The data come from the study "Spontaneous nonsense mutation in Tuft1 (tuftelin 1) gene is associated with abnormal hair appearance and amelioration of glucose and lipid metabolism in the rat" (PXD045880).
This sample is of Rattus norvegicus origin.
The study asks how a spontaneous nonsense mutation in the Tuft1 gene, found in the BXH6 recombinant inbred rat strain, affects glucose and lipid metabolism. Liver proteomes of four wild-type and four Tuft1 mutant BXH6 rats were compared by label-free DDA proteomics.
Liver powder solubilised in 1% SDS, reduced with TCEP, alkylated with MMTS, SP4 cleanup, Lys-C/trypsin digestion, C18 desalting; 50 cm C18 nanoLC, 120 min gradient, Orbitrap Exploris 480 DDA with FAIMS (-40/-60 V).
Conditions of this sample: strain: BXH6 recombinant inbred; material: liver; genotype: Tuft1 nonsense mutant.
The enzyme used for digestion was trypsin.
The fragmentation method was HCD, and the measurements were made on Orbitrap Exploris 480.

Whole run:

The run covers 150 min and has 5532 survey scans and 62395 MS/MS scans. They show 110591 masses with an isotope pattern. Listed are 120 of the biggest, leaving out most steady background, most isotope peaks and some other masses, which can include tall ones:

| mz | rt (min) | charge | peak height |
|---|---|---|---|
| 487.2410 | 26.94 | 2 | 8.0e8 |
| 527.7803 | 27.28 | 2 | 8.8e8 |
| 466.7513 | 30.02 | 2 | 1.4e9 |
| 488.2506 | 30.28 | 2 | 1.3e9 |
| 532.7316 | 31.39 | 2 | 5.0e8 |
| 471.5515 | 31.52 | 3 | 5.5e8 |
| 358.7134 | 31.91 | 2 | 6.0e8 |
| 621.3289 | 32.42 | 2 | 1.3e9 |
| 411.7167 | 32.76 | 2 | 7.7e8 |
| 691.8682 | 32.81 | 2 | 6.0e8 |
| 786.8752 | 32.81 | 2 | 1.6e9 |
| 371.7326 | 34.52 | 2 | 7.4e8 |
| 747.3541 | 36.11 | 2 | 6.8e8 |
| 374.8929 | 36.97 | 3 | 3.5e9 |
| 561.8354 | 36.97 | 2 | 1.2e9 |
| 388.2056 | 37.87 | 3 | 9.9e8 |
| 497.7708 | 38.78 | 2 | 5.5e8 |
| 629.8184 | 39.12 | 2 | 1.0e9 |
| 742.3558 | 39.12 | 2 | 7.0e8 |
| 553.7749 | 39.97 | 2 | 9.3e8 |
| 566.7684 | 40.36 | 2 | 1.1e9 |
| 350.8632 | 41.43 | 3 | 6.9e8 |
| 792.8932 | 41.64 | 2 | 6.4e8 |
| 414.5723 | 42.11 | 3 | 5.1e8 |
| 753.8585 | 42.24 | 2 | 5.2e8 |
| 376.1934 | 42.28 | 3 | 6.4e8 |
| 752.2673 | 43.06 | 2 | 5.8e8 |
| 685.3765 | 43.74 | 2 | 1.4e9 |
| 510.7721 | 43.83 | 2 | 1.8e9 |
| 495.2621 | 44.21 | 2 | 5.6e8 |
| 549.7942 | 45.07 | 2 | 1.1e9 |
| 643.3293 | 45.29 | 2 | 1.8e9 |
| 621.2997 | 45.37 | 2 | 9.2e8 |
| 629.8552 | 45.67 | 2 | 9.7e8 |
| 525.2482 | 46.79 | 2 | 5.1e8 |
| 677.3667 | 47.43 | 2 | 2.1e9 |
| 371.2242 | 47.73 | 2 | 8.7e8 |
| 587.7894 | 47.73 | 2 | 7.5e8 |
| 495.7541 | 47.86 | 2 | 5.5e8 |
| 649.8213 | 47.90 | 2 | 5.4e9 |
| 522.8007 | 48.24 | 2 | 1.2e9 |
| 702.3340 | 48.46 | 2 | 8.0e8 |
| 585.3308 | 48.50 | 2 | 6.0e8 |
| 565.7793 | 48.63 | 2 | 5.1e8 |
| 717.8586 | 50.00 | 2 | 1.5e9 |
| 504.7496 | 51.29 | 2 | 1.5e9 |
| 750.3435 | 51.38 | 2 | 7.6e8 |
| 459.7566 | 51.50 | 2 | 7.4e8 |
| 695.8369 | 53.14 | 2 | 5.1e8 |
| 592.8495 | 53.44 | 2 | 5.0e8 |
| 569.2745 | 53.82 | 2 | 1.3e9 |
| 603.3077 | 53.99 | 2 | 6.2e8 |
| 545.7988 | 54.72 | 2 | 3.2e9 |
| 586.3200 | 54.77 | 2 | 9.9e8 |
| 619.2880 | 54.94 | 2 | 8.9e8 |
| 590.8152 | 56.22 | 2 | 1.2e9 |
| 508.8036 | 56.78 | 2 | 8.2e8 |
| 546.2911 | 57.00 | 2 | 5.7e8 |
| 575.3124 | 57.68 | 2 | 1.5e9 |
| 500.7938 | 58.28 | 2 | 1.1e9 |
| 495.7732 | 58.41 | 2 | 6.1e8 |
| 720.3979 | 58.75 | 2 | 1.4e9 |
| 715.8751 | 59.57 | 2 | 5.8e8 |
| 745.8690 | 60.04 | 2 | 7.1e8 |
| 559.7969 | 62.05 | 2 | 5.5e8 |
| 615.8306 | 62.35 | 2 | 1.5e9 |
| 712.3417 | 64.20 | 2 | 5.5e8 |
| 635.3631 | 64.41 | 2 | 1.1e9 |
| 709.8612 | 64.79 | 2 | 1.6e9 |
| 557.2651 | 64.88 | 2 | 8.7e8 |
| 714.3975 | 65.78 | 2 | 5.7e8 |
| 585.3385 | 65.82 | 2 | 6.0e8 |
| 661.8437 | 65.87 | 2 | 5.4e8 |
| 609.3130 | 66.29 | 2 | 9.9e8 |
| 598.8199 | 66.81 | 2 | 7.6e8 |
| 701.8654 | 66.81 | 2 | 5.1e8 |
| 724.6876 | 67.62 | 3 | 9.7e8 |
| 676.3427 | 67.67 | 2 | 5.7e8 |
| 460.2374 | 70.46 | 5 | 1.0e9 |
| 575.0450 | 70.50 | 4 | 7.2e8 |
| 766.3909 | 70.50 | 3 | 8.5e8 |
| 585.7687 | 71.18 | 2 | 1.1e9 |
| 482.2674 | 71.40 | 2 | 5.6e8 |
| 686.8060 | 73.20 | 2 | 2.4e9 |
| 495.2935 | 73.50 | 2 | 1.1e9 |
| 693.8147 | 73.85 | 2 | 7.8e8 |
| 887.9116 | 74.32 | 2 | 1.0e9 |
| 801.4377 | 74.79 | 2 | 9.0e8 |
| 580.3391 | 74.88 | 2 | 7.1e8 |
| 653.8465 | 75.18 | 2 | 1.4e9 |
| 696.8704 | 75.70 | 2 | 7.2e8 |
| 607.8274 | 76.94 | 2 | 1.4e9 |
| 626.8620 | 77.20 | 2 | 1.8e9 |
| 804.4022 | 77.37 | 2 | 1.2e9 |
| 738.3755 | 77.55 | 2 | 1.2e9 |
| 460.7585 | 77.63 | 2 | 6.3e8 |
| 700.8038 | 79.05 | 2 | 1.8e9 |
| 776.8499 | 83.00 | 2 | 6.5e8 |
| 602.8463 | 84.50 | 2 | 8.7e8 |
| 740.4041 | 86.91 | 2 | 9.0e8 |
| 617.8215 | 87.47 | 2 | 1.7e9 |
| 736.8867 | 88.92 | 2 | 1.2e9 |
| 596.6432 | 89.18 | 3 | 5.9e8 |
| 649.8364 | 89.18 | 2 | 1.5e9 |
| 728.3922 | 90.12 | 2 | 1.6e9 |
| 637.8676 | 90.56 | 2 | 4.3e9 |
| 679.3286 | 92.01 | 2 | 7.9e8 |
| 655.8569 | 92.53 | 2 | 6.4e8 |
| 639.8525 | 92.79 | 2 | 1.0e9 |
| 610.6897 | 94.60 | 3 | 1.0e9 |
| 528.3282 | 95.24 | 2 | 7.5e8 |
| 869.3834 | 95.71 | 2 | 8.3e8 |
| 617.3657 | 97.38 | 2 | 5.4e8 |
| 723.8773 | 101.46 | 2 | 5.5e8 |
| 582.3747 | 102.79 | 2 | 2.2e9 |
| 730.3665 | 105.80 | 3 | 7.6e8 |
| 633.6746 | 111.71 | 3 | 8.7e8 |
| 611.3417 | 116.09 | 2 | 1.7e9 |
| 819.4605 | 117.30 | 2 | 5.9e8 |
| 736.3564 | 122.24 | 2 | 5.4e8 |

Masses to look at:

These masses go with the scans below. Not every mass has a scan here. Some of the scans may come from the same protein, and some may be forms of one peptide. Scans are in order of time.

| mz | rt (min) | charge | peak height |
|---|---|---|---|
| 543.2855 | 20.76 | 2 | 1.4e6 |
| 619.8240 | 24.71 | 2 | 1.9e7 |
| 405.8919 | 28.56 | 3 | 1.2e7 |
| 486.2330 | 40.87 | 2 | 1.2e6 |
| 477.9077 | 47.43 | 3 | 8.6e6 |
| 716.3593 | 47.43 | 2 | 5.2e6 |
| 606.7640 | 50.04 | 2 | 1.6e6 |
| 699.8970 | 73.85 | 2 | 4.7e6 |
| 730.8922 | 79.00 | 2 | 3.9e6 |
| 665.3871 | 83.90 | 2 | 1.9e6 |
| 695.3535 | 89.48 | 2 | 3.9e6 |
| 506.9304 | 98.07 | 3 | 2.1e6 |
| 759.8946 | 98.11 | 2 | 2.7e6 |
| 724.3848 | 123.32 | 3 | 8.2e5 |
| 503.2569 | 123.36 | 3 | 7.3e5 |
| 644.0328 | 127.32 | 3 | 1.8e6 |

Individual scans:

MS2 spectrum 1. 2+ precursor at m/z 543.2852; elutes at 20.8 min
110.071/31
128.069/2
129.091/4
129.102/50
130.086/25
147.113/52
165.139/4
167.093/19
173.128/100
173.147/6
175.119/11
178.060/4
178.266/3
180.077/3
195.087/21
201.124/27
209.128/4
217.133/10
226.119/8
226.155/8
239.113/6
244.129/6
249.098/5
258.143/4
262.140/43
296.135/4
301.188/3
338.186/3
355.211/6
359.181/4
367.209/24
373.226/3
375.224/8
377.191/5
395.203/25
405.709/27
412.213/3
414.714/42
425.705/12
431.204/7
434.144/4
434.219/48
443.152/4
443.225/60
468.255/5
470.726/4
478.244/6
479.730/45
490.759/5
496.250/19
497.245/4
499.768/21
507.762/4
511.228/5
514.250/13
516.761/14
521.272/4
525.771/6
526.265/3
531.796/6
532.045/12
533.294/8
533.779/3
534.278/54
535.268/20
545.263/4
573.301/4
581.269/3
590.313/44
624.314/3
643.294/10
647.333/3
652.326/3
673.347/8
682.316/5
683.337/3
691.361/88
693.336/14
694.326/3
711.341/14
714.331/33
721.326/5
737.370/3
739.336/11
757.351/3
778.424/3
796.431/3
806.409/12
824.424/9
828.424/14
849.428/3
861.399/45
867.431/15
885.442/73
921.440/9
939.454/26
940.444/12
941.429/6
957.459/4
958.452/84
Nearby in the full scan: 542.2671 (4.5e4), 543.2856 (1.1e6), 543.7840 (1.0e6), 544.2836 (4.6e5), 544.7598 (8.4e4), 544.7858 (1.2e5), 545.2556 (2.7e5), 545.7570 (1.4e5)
Peaks accounted for:
* 147.113 = y1
* 262.140 = y2
* 375.224 = y3
* 533.294 = y5
* 590.313 = y6
* 691.361 = y7
* 828.424 = y8
* 414.714 = y8^2
* 885.442 = y9
* 443.225 = y9^2
* 499.768 = y10^2
* 201.124 = b2
* 258.143 = b3
* 395.203 = b4
* 496.250 = b5
* 711.341 = b8
* 824.424 = b9
* 939.454 = b10
* 129.102 = y1-H2O
* 130.086 = y1-NH3
* 244.129 = y2-H2O
* 673.347 = y7-H2O
* 405.709 = y8-H2O^2
* 867.431 = y9-H2O
* 434.219 = y9-H2O^2
* 490.759 = y10-H2O^2
* 377.191 = b4-H2O
* 478.244 = b5-H2O
* 535.268 = b6-H2O
* 693.336 = b8-H2O
* 806.409 = b9-H2O
* 921.440 = b10-H2O
* 173.128 = a2
* 367.209 = a4
* 468.255 = a5
* 796.431 = a9
* 534.278 = precursor-H2O^2
* 167.093 = int GH-CO
* 195.087 = int GH
* 239.113 = int HT
* 296.135 = int GHT
* 110.071 = immonium H
Best hit: SLGHTGGTLDK (almost certain)
Source protein: Thymidine phosphorylase (Tymp, Q5FVR2)

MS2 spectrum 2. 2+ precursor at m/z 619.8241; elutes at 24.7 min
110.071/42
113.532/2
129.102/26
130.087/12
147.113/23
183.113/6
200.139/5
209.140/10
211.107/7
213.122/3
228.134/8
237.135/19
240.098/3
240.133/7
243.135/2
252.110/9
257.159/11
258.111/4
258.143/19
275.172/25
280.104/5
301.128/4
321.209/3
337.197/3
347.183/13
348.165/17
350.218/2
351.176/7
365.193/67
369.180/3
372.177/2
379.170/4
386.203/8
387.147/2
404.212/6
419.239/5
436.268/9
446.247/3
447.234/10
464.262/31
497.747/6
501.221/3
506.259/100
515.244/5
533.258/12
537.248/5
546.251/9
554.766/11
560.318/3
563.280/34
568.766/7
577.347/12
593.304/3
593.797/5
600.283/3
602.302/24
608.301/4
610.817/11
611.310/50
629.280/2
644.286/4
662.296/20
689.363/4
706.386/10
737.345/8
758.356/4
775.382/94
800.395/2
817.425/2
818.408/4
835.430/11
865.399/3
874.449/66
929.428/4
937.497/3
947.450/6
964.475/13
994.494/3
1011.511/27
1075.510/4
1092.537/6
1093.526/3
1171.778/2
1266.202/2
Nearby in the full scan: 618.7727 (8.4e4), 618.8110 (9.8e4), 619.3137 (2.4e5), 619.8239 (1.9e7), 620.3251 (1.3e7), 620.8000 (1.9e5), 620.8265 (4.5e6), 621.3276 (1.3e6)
Peaks accounted for:
* 147.113 = y1
* 275.172 = y2
* 404.212 = y3
* 533.258 = y4
* 662.296 = y5
* 775.382 = y6
* 874.449 = y7
* 1011.511 = y8
* 506.259 = y8^2
* 563.280 = y9^2
* 228.134 = b2
* 365.193 = b3
* 464.262 = b4
* 577.347 = b5
* 706.386 = b6
* 835.430 = b7
* 964.475 = b8
* 1092.537 = b9
* 129.102 = y1-H2O
* 130.087 = y1-NH3
* 257.159 = y2-H2O
* 258.143 = y2-NH3
* 386.203 = y3-H2O
* 515.244 = y4-H2O
* 644.286 = y5-H2O
* 758.356 = y6-NH3
* 497.747 = y8-NH3^2
* 554.766 = y9-NH3^2
* 211.107 = b2-NH3
* 347.183 = b3-H2O
* 348.165 = b3-NH3
* 446.247 = b4-H2O
* 447.234 = b4-NH3
* 560.318 = b5-NH3
* 689.363 = b6-NH3
* 817.425 = b7-H2O
* 818.408 = b7-NH3
* 947.450 = b8-NH3
* 1075.510 = b9-NH3
* 200.139 = a2
* 337.197 = a3
* 436.268 = a4
* 610.817 = precursor-H2O^2
* 611.310 = precursor-NH3^2
* 209.140 = int HV-CO
* 237.135 = int HV
* 240.098 = int EQ-H2O
* 243.135 = int LE
* 252.110 = int NH
* 258.111 = int EQ
* 350.218 = int HVL
* 351.176 = int NHV
* 372.177 = int LEE
* 501.221 = int LEEE
* 110.071 = immonium H
Best hit: LNHVLEEEQK (almost certain)
Source protein: Ubiquinone biosynthesis protein COQ9, mitochondrial (Coq9, Q68FT1)

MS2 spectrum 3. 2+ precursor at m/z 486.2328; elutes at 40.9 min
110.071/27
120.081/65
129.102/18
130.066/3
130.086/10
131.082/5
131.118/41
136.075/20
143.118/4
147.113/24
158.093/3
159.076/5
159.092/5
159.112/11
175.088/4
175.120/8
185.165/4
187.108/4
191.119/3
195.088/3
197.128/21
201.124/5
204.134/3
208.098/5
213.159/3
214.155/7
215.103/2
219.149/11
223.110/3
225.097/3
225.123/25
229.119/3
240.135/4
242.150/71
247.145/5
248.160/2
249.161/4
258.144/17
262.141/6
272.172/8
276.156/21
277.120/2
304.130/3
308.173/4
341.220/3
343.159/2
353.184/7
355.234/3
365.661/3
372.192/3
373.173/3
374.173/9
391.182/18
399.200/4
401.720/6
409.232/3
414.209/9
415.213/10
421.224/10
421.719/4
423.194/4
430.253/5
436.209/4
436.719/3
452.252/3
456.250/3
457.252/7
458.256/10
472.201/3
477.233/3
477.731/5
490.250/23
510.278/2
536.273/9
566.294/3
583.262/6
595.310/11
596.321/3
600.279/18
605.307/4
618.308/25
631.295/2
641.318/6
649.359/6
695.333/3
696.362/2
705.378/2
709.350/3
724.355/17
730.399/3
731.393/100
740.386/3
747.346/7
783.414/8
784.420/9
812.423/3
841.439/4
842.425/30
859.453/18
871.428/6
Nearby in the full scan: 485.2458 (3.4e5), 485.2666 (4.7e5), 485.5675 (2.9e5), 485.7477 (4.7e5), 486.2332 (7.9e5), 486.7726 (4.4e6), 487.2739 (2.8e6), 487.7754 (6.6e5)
Peaks accounted for:
* 147.113 = y1
* 262.141 = y2
* 399.200 = y3
* 600.279 = y5
* 747.346 = y6
* 374.173 = y6^2
* 225.123 = b2
* 372.192 = b3
* 129.102 = y1-H2O
* 130.086 = y1-NH3
* 365.661 = y6-NH3^2
* 842.425 = y7-H2O
* 421.719 = y7-H2O^2
* 208.098 = b2-NH3
* 197.128 = a2
* 477.233 = precursor-H2O^2
* 110.071 = immonium H
* 120.081 = immonium F
Best hit: [-17.0265]-QLFNSHDK (highly likely)
Source protein: Intersectin-1 (Itsn1, Q9WVE9)

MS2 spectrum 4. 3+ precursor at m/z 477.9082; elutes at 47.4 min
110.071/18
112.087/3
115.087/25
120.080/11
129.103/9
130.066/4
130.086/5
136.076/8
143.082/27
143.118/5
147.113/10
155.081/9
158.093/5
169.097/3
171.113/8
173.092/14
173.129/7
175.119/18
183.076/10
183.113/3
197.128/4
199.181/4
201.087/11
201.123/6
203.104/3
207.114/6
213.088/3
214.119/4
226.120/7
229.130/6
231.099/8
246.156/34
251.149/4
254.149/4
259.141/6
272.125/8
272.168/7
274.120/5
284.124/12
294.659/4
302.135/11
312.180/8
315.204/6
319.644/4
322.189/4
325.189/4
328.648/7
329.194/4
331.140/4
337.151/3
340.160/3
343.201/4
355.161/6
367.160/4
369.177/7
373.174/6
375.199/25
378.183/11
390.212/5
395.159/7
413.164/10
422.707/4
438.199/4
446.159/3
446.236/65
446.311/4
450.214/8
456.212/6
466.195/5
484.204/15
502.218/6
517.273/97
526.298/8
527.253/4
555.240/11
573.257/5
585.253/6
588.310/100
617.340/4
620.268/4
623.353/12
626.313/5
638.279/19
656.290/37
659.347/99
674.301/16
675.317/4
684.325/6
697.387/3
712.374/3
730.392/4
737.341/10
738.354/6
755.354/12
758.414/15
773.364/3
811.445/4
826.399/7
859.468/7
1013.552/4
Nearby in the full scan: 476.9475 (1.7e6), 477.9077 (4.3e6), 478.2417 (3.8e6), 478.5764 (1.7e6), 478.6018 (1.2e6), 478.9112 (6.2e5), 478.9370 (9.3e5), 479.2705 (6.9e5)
Peaks accounted for:
* 175.119 = y1
* 246.156 = y2
* 375.199 = y3
* 446.236 = y4
* 517.273 = y5
* 259.141 = y5^2
* 588.310 = y6
* 294.659 = y6^2
* 659.347 = y7
* 758.414 = y8
* 859.468 = y9
* 201.087 = b2
* 302.135 = b3
* 502.218 = b5
* 573.257 = b6
* 674.301 = b7
* 773.364 = b8
* 158.093 = y1-NH3
* 229.130 = y2-NH3
* 183.076 = b2-H2O
* 284.124 = b3-H2O
* 413.164 = b4-H2O
* 484.204 = b5-H2O
* 555.240 = b6-H2O
* 656.290 = b7-H2O
* 755.354 = b8-H2O
* 826.399 = b9-H2O
* 173.092 = a2
* 115.087 = int AA-CO
* 143.082 = int AA
* 173.129 = int TV-CO
* 183.113 = int TV-H2O
* 201.123 = int TV
* 203.104 = int TE-CO
* 213.088 = int TE-H2O
* 214.119 = int AAA
* 231.099 = int TE
* 272.125 = int EAA
* 373.174 = int ATEA
* 112.087 = immonium R-NH3
Best hit: EATEAATVAAAAEAR (almost certain)
Source protein: Synaptic vesicle membrane protein VAT-1 homolog (Vat1, Q3MIE4)
Probable co-eluting peptide: VAIHYINPPNPAK, 3+, precursor 478.60. Ions: y1 147.113, b2 171.113, y3 315.204, y5 526.298, y6 623.353, b7 811.445

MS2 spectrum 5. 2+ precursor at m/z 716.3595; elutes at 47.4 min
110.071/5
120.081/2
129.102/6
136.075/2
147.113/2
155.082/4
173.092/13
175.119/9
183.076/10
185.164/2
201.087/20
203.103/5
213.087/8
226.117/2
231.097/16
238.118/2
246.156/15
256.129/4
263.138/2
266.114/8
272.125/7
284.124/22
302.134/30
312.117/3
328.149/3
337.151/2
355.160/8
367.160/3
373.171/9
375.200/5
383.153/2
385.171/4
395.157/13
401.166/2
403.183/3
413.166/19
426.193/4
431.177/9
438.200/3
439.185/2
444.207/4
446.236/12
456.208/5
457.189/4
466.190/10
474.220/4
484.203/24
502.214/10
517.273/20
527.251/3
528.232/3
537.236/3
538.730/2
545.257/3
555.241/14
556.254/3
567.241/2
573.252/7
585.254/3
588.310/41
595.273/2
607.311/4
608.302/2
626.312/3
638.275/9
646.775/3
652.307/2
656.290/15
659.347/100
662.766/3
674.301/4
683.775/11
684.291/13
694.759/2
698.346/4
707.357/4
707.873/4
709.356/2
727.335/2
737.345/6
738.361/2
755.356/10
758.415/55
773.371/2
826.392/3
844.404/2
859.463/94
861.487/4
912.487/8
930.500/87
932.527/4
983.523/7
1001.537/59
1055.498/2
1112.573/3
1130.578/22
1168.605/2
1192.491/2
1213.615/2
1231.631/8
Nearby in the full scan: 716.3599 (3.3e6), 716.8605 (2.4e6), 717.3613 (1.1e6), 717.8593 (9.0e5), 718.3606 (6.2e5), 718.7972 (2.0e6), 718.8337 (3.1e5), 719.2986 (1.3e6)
Same neutral mass as scan 4, in a different charge state and at about the same time. Shared peaks include that scan's y2, y3, y4, y5, y6, y7, y8 and y9.
Peaks accounted for:
* 175.119 = y1
* 246.156 = y2
* 375.200 = y3
* 446.236 = y4
* 517.273 = y5
* 588.310 = y6
* 659.347 = y7
* 758.415 = y8
* 859.463 = y9
* 930.500 = y10
* 1001.537 = y11
* 1130.578 = y12
* 1231.631 = y13
* 201.087 = b2
* 302.134 = b3
* 431.177 = b4
* 502.214 = b5
* 573.252 = b6
* 674.301 = b7
* 773.371 = b8
* 844.404 = b9
* 912.487 = y10-H2O
* 983.523 = y11-H2O
* 1112.573 = y12-H2O
* 1213.615 = y13-H2O
* 607.311 = y13-H2O^2
* 183.076 = b2-H2O
* 284.124 = b3-H2O
* 413.166 = b4-H2O
* 484.203 = b5-H2O
* 555.241 = b6-H2O
* 656.290 = b7-H2O
* 755.356 = b8-H2O
* 826.392 = b9-H2O
* 173.092 = a2
* 403.183 = a4
* 474.220 = a5
* 545.257 = a6
* 707.357 = precursor-H2O^2
* 203.103 = int TE-CO
* 213.087 = int TE-H2O
* 231.097 = int TE
* 272.125 = int EAA
* 373.171 = int ATEA
Best hit: EATEAATVAAAAEAR (almost certain)
Source protein: Synaptic vesicle membrane protein VAT-1 homolog (Vat1, Q3MIE4)

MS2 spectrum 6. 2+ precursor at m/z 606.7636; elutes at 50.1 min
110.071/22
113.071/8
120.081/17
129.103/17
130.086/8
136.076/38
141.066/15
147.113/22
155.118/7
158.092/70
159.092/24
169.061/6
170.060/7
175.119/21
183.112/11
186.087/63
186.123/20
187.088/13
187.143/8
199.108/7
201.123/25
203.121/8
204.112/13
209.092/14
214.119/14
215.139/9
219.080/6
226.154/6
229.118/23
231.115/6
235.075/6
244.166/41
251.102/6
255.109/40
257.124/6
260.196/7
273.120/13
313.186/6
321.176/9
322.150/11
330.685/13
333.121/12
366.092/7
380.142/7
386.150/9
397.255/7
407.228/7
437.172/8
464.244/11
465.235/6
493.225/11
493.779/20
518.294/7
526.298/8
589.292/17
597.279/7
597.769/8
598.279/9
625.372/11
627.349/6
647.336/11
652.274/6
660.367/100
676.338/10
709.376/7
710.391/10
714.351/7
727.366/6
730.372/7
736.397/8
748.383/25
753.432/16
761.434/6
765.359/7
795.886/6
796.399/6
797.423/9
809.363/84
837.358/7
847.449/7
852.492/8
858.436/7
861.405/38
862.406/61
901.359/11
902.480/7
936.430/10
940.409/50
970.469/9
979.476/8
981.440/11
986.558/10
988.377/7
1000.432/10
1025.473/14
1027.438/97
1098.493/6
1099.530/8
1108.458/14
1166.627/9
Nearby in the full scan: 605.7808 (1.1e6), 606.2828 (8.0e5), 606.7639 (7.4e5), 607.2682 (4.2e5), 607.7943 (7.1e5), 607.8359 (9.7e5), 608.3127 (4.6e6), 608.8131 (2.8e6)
Peaks accounted for:
* 175.119 = y1
* 464.244 = y4
* 660.367 = y6
* 330.685 = y6^2
* 809.363 = y7
* 940.409 = y8
* 1027.438 = y9
* 186.087 = b2
* 273.120 = b3
* 169.061 = b2-NH3
* 255.109 = b3-H2O
* 386.150 = b4-H2O
* 158.092 = a2
Best hit: NASMC[+45.9877]PVSTTR (almost certain)
Source protein: Caspase-7 (Casp7, A6JI19)

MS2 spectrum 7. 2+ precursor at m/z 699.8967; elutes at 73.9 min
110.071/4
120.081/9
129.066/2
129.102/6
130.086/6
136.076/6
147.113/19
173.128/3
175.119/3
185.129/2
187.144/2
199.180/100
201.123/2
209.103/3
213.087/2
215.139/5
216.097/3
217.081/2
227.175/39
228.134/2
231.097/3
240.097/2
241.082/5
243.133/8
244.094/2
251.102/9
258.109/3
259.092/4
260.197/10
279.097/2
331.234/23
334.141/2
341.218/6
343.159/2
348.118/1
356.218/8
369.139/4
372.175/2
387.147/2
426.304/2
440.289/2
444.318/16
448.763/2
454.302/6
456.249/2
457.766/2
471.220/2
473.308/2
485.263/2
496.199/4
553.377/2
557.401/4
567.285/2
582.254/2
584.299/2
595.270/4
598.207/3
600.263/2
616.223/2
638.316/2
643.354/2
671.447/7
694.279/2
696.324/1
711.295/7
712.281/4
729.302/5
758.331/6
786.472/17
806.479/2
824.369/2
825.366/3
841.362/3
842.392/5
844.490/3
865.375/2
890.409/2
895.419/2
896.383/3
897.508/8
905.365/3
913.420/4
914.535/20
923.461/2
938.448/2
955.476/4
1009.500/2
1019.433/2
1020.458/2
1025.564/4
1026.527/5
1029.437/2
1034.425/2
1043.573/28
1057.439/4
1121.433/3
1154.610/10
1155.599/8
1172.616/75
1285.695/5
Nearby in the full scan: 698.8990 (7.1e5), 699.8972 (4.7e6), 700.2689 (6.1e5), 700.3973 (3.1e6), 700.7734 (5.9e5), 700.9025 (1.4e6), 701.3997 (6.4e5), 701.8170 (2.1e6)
Peaks accounted for:
* 147.113 = y1
* 260.197 = y2
* 331.234 = y3
* 444.318 = y4
* 557.401 = y5
* 671.447 = y6
* 786.472 = y7
* 914.535 = y8
* 457.766 = y8^2
* 1043.573 = y9
* 1172.616 = y10
* 1285.695 = y11
* 643.354 = y11^2
* 227.175 = b2
* 356.218 = b3
* 485.263 = b4
* 842.392 = b7
* 955.476 = b8
* 129.102 = y1-H2O
* 130.086 = y1-NH3
* 426.304 = y4-H2O
* 897.508 = y8-NH3
* 448.763 = y8-H2O^2
* 1025.564 = y9-H2O
* 1154.610 = y10-H2O
* 1155.599 = y10-NH3
* 825.366 = b7-NH3
* 938.448 = b8-NH3
* 199.180 = a2
* 185.129 = int IA
* 215.139 = int IE-CO
* 216.097 = int QD-CO
* 228.134 = int NI
* 231.097 = int EE-CO
* 240.097 = int EQ-H2O
* 241.082 = int EE-H2O
* 243.133 = int IE
* 244.094 = int QD
* 258.109 = int EQ
* 259.092 = int EE
* 341.218 = int NII
* 343.159 = int DNI
* 372.175 = int IEE
* 471.220 = int QDNI
Best hit: LIEEQDNIIALK (almost certain)
Source protein: Guanylate-binding protein 2 (Gbp2, Q63663)

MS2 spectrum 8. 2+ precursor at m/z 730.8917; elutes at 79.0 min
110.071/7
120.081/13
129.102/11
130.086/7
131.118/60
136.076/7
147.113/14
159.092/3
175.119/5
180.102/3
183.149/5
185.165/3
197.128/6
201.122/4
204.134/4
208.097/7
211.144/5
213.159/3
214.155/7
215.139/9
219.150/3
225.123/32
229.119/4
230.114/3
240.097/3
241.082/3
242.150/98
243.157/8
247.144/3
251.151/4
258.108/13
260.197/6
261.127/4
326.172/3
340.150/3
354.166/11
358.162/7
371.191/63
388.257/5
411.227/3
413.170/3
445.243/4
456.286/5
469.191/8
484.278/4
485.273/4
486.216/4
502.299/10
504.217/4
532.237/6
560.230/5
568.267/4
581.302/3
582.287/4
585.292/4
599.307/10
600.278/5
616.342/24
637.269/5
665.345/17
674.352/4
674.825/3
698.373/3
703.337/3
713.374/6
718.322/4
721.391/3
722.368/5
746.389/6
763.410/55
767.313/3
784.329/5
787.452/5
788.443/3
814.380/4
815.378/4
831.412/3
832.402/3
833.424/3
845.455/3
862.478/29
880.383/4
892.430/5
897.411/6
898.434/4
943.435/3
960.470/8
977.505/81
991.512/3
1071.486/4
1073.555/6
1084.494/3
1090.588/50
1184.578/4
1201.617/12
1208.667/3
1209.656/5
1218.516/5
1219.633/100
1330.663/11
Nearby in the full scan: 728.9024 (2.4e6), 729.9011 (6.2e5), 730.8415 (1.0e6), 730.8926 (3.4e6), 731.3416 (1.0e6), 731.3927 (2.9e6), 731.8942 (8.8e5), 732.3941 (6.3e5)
Peaks accounted for:
* 147.113 = y1
* 260.197 = y2
* 388.257 = y3
* 502.299 = y4
* 616.342 = y5
* 763.410 = y6
* 862.478 = y7
* 977.505 = y8
* 1090.588 = y9
* 1219.633 = y10
* 674.352 = y11^2
* 242.150 = b2
* 371.191 = b3
* 484.278 = b4
* 599.307 = b5
* 698.373 = b6
* 129.102 = y1-H2O
* 130.086 = y1-NH3
* 485.273 = y4-NH3
* 746.389 = y6-NH3
* 960.470 = y8-NH3
* 1073.555 = y9-NH3
* 1201.617 = y10-H2O
* 1330.663 = y11-NH3
* 665.345 = y11-H2O^2
* 225.123 = b2-NH3
* 354.166 = b3-NH3
* 214.155 = a2
* 201.122 = int ID-CO
* 219.150 = int VF-CO
* 229.119 = int ID
* 230.114 = int QE-CO
* 240.097 = int QE-H2O
* 247.144 = int VF
* 258.108 = int QE
* 340.150 = int EID-H2O
* 358.162 = int EID
* 486.216 = int QEID
* 504.217 = int FNNQ
* 120.081 = immonium F
Best hit: LQEIDVFNNQLK (almost certain)
Source protein: Intersectin-1 (Itsn1, Q9WVE9)

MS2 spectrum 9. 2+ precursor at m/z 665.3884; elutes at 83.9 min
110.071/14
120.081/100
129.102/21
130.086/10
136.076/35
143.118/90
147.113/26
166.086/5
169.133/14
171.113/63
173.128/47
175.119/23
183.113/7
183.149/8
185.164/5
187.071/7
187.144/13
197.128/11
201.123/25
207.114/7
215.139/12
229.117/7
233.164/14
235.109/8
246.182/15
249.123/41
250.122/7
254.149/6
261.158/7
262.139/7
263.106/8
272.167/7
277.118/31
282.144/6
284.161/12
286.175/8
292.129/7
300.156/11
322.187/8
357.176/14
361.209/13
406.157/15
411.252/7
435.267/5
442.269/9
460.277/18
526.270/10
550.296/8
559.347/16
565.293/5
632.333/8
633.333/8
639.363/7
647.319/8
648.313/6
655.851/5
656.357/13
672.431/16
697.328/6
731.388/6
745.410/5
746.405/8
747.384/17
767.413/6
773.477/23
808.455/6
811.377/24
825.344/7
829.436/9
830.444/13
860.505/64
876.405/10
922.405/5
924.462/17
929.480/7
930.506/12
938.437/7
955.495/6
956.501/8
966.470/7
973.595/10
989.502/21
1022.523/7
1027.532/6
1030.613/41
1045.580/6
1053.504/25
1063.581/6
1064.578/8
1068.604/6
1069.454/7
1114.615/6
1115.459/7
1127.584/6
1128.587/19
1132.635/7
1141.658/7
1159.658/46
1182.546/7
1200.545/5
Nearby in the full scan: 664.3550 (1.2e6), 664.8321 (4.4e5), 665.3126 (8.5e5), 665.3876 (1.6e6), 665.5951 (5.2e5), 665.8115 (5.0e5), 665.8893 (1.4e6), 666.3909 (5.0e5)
Peaks accounted for:
* 147.113 = y1
* 246.182 = y2
* 361.209 = y3
* 460.277 = y4
* 559.347 = y5
* 672.431 = y6
* 773.477 = y7
* 860.505 = y8
* 973.595 = y9
* 1030.613 = y10
* 1159.658 = y11
* 171.113 = b2
* 300.156 = b3
* 357.176 = b4
* 129.102 = y1-H2O
* 130.086 = y1-NH3
* 442.269 = y4-H2O
* 282.144 = b3-H2O
* 143.118 = a2
Best hit: AVEGLSTLVVDVK (almost certain)
Source protein: Thymidine phosphorylase (Tymp, Q5FVR2)

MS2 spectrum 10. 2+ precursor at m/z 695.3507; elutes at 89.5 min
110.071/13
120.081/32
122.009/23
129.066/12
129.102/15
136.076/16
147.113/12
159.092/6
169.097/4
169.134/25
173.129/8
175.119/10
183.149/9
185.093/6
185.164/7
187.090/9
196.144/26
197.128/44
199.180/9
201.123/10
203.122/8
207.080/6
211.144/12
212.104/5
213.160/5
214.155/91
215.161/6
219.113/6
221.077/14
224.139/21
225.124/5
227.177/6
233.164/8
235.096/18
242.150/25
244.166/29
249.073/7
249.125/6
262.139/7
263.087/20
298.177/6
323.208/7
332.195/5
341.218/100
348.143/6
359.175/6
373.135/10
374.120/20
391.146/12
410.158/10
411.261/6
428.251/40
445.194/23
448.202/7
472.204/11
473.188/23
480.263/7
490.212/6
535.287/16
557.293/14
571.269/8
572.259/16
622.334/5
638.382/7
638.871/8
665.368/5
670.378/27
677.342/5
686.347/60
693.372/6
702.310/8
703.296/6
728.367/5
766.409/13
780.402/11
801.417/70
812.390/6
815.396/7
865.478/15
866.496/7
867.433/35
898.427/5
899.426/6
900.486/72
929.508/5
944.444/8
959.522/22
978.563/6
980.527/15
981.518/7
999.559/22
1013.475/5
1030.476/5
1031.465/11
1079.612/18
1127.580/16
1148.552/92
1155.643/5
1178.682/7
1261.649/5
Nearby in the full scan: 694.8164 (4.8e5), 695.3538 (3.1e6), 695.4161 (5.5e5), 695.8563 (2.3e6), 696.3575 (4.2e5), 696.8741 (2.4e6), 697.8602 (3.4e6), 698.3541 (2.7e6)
Peaks accounted for:
* 147.113 = y1
* 244.166 = y2
* 341.218 = y3
* 428.251 = y4
* 557.293 = y5
* 670.378 = y6
* 801.417 = y7
* 900.486 = y8
* 999.559 = y9
* 1148.552 = y10
* 242.150 = b2
* 391.146 = b3
* 490.212 = b4
* 129.102 = y1-H2O
* 323.208 = y3-H2O
* 224.139 = b2-H2O
* 225.124 = b2-NH3
* 373.135 = b3-H2O
* 374.120 = b3-NH3
* 472.204 = b4-H2O
* 473.188 = b4-NH3
* 571.269 = b5-H2O
* 572.259 = b5-NH3
* 702.310 = b6-H2O
* 703.296 = b6-NH3
* 815.396 = b7-H2O
* 944.444 = b8-H2O
* 1031.465 = b9-H2O
* 214.155 = a2
* 686.347 = precursor-H2O^2
* 185.093 = int SP
* 221.077 = int C[+45.9877]V-CO
* 235.096 = int IC[+45.9877]-CO
* 249.073 = int C[+45.9877]V
* 263.087 = int IC[+45.9877]
* 348.143 = int C[+45.9877]VV
Best hit: QIC[+45.9877]VVMLESPPK (almost certain)
Source protein: Poly(rC) binding protein 2 (Pcbp2, A0A8I6AP00)

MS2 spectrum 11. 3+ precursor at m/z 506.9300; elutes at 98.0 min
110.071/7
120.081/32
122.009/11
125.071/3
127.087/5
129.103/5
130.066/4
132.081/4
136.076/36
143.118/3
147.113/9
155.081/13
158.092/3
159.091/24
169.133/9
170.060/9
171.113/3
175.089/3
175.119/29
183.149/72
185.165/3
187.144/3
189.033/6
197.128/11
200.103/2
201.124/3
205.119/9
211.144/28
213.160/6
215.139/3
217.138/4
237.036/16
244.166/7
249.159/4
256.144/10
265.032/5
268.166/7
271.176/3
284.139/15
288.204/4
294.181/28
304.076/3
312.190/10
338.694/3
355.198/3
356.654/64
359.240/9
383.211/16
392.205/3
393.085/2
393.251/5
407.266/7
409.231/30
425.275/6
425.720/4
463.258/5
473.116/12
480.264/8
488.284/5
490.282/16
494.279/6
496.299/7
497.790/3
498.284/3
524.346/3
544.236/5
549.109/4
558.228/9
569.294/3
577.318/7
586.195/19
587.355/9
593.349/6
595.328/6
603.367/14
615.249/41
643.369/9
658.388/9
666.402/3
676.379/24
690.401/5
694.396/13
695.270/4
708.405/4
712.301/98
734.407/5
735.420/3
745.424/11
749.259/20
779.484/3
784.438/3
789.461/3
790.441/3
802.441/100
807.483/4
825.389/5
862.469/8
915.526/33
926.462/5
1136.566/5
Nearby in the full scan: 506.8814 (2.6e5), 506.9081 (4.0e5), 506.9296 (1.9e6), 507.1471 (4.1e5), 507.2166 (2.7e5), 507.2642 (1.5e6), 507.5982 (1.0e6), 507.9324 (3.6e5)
Peaks accounted for:
* 175.119 = y1
* 288.204 = y2
* 359.240 = y3
* 490.282 = y4
* 603.367 = y5
* 734.407 = y6
* 862.469 = y8
* 488.284 = y9^2
* 200.103 = b2
* 544.236 = b5
* 158.092 = y1-NH3
* 271.176 = y2-NH3
Best hit: AQDTQIGAMLMAIR (highly likely)
Source protein: Thymidine phosphorylase (Tymp, Q5FVR2)

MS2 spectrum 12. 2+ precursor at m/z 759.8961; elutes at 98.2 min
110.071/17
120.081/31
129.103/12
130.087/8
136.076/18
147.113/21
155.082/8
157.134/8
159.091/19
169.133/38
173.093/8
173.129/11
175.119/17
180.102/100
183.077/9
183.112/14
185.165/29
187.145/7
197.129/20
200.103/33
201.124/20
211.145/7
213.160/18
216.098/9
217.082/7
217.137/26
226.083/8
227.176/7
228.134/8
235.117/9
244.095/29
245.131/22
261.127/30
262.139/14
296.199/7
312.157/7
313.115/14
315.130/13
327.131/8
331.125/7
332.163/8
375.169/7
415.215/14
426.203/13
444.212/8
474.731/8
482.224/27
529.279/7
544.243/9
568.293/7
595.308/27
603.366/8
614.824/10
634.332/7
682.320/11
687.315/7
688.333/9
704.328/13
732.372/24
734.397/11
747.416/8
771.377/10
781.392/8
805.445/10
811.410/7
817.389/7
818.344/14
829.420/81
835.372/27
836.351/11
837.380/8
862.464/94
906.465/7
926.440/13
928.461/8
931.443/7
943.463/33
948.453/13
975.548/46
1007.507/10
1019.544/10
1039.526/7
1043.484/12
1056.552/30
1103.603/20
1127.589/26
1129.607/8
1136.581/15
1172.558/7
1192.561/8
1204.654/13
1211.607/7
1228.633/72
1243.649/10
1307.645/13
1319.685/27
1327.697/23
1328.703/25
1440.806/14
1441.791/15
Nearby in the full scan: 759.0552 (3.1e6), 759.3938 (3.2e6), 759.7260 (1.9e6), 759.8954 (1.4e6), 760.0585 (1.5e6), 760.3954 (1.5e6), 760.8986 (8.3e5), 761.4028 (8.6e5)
Same neutral mass as scan 11, at another charge and at about the same time. The peaks in common include scan 11's b2, y1, y5 and y8.
Peaks accounted for:
* 175.119 = y1
* 603.366 = y5
* 805.445 = y7
* 862.464 = y8
* 975.548 = y9
* 1103.603 = y10
* 1204.654 = y11
* 1319.685 = y12
* 200.103 = b2
* 315.130 = b3
* 183.077 = b2-NH3
Best hit: AQDTQIGAMLMAIR (almost certain)
Source protein: Thymidine phosphorylase (Tymp, Q5FVR2)
Probable co-eluting peptide: LM[+15.9949]NESLMLVTALNPHIGYDK, 3+, precursor 759.06. Ions: y1 147.113, b2 261.127, y2 262.139, b3 375.169, y4 482.224, y5 595.308, b6 704.328, y6 732.372, y7 829.420, b7 835.372, y8 943.463, b8 948.453, y9 1056.552, y10 1127.589, y11 1228.633, y12 1327.697

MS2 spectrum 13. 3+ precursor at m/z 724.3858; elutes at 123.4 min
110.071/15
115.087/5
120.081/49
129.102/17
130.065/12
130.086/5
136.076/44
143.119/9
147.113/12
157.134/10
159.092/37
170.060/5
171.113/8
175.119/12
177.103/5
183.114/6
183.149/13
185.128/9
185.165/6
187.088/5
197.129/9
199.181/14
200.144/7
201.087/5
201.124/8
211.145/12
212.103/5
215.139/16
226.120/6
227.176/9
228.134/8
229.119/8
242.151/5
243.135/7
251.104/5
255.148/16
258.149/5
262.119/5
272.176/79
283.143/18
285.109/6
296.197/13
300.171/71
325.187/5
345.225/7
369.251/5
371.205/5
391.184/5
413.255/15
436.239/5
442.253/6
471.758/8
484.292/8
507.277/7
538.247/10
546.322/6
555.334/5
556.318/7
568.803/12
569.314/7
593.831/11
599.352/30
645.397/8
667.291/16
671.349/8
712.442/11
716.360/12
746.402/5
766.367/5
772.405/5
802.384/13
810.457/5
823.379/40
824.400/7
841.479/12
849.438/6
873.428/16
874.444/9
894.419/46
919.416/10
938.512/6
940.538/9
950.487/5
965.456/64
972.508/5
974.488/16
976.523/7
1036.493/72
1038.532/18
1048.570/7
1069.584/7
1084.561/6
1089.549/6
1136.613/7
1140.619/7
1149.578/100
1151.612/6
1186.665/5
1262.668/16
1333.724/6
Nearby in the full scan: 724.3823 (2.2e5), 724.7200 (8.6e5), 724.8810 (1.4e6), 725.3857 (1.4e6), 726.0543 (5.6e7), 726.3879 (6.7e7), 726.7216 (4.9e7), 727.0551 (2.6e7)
Peaks accounted for:
* 175.119 = y1
* 345.225 = y3
* 556.318 = y5
* 671.349 = y6
* 802.384 = y7
* 873.428 = y8
* 974.488 = y9
* 849.438 = y17^2
* 772.405 = b8
* 1084.561 = b12
* 129.102 = a2
Best hit: VGM[+15.9949]GLGLQVAAALTAMDNPLGR (highly likely)
Source protein: Thymidine phosphorylase (Tymp, Q5FVR2)
Probable co-eluting peptide: WLLAAAGVEFDEK, 2+, precursor 724.88. Ions: y1 147.113, b2 300.171, y3 391.184, b3 413.255, b4 484.292, b5 555.334, y5 667.291, y6 766.367, y7 823.379, y8 894.419, y9 965.456, y10 1036.493, y11 1149.578, y12 1262.668

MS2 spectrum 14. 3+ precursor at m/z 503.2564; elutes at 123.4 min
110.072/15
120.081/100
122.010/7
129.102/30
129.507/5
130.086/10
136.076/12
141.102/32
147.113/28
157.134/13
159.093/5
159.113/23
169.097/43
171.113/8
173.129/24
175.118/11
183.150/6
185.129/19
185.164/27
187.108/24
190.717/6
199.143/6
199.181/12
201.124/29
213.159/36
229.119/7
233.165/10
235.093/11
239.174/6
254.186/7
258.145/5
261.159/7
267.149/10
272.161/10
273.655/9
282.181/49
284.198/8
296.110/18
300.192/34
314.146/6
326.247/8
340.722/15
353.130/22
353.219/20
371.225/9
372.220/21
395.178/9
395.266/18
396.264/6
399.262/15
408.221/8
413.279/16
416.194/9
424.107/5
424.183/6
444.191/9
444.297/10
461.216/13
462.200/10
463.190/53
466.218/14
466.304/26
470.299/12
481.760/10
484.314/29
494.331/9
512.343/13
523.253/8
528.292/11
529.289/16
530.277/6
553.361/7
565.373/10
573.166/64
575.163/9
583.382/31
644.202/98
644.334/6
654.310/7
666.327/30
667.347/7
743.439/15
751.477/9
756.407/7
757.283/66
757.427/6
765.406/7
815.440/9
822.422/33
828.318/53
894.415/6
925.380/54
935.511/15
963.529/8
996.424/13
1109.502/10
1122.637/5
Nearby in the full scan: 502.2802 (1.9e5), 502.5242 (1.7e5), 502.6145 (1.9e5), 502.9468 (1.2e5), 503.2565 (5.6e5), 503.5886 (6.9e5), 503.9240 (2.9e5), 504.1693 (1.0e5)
Peaks accounted for:
* 147.113 = y1
* 296.110 = y2
* 353.130 = y3
* 573.166 = y5
* 644.202 = y6
* 757.283 = y7
* 828.318 = y8
* 925.380 = y9
* 463.190 = y9^2
* 996.424 = y10
* 1109.502 = y11
* 187.108 = b2
* 300.192 = b3
* 399.262 = b4
* 512.343 = b5
* 583.382 = b6
* 751.477 = b8
* 129.102 = y1-H2O
* 130.086 = y1-NH3
* 169.097 = b2-H2O
* 282.181 = b3-H2O
* 494.331 = b5-H2O
* 565.373 = b6-H2O
* 159.113 = a2
* 157.134 = int LA-CO
* 173.129 = int SL-CO
* 185.129 = int LA
* 185.164 = int LV-CO
* 201.124 = int SL
* 213.159 = int LV
* 284.198 = int VLA
* 353.219 = int LAPA
* 413.279 = int SLVL
Best hit: VSLVLAPALAAC[+45.9877]GC[+45.9877]K (almost certain)
Source protein: Thymidine phosphorylase (Tymp, Q5FVR2)

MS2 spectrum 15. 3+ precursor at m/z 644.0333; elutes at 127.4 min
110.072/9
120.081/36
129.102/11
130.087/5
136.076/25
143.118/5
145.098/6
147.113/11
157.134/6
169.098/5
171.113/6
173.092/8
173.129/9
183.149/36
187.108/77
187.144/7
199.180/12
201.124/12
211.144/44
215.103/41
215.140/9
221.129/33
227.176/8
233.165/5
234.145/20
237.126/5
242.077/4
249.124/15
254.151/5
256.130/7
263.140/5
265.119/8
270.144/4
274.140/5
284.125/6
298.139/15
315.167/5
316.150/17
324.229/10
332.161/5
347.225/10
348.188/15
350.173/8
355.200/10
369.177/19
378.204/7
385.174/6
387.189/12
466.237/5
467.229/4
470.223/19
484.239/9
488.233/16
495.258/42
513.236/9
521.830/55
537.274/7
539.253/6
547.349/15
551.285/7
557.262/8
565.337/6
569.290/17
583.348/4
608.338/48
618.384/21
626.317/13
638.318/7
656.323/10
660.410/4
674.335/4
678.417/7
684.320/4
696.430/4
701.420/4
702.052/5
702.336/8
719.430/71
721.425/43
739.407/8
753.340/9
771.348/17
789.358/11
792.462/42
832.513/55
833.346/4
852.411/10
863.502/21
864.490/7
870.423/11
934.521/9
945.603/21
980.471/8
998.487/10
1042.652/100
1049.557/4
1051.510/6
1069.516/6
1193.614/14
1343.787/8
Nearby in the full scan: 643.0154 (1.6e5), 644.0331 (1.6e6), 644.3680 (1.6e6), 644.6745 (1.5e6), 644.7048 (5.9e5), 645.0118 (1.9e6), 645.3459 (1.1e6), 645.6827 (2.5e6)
Peaks accounted for:
* 147.113 = y1
* 234.145 = y2
* 347.225 = y3
* 547.349 = y5
* 618.384 = y6
* 719.430 = y7
* 832.513 = y8
* 945.603 = y9
* 1042.652 = y10
* 521.830 = y10^2
* 1343.787 = y13
* 215.103 = b2
* 316.150 = b3
* 387.189 = b4
* 488.233 = b5
* 702.336 = b7
* 789.358 = b8
* 129.102 = y1-H2O
* 130.087 = y1-NH3
* 701.420 = y7-H2O
* 298.139 = b3-H2O
* 369.177 = b4-H2O
* 470.223 = b5-H2O
* 569.290 = b6-H2O
* 684.320 = b7-H2O
* 771.348 = b8-H2O
* 870.423 = b9-H2O
* 187.108 = a2
* 674.335 = a7
* 145.098 = int TA-CO
* 173.092 = int TA
* 173.129 = int VT-CO
* 183.149 = int PL-CO
* 187.144 = int IT-CO
* 199.180 = int LI-CO
* 201.124 = int VT
* 211.144 = int PL
* 215.140 = int IT
* 227.176 = int LI
* 256.130 = int TAT-H2O
* 274.140 = int TAT
* 324.229 = int PLI
* 583.348 = int PLITAS
Best hit: DVTATVDSVPLITASILSK (almost certain)
Source protein: Thymidine phosphorylase (Tymp, Q5FVR2)

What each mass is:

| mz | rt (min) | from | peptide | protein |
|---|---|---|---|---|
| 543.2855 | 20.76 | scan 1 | SLGHTGGTLDK | Tymp |
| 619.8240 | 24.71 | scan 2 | LNHVLEEEQK | Coq9 |
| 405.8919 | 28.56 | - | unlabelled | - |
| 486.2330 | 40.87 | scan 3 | [-17.0265]-QLFNSHDK | Itsn1 |
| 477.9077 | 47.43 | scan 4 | EATEAATVAAAAEAR | Vat1 |
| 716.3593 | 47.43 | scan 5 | EATEAATVAAAAEAR | Vat1 |
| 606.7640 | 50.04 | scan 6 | NASMC[+45.9877]PVSTTR | Casp7 |
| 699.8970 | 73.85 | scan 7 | LIEEQDNIIALK | Gbp2 |
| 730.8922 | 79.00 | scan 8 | LQEIDVFNNQLK | Itsn1 |
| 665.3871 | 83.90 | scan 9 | AVEGLSTLVVDVK | Tymp |
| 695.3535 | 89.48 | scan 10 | QIC[+45.9877]VVMLESPPK | Pcbp2 |
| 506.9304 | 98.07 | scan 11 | AQDTQIGAMLMAIR | Tymp |
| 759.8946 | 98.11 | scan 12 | AQDTQIGAMLMAIR | Tymp |
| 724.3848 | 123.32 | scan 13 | VGM[+15.9949]GLGLQVAAALTAMDNPLGR | Tymp |
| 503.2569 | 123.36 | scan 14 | VSLVLAPALAAC[+45.9877]GC[+45.9877]K | Tymp |
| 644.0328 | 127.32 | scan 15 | DVTATVDSVPLITASILSK | Tymp |

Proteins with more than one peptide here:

- Scans 1, 9, 11, 12, 13, 14 and 15: 6 peptides of Thymidine phosphorylase (Tymp, Q5FVR2). These scans cover residues 59-72, 118-132, 140-150, 196-214, 216-228 and 251-272 of its 476 residues.
- Scans 3 and 8: 2 peptides of Intersectin-1 (Itsn1, Q9WVE9). These scans cover residues 227-234 and 596-607 of its 1713 residues.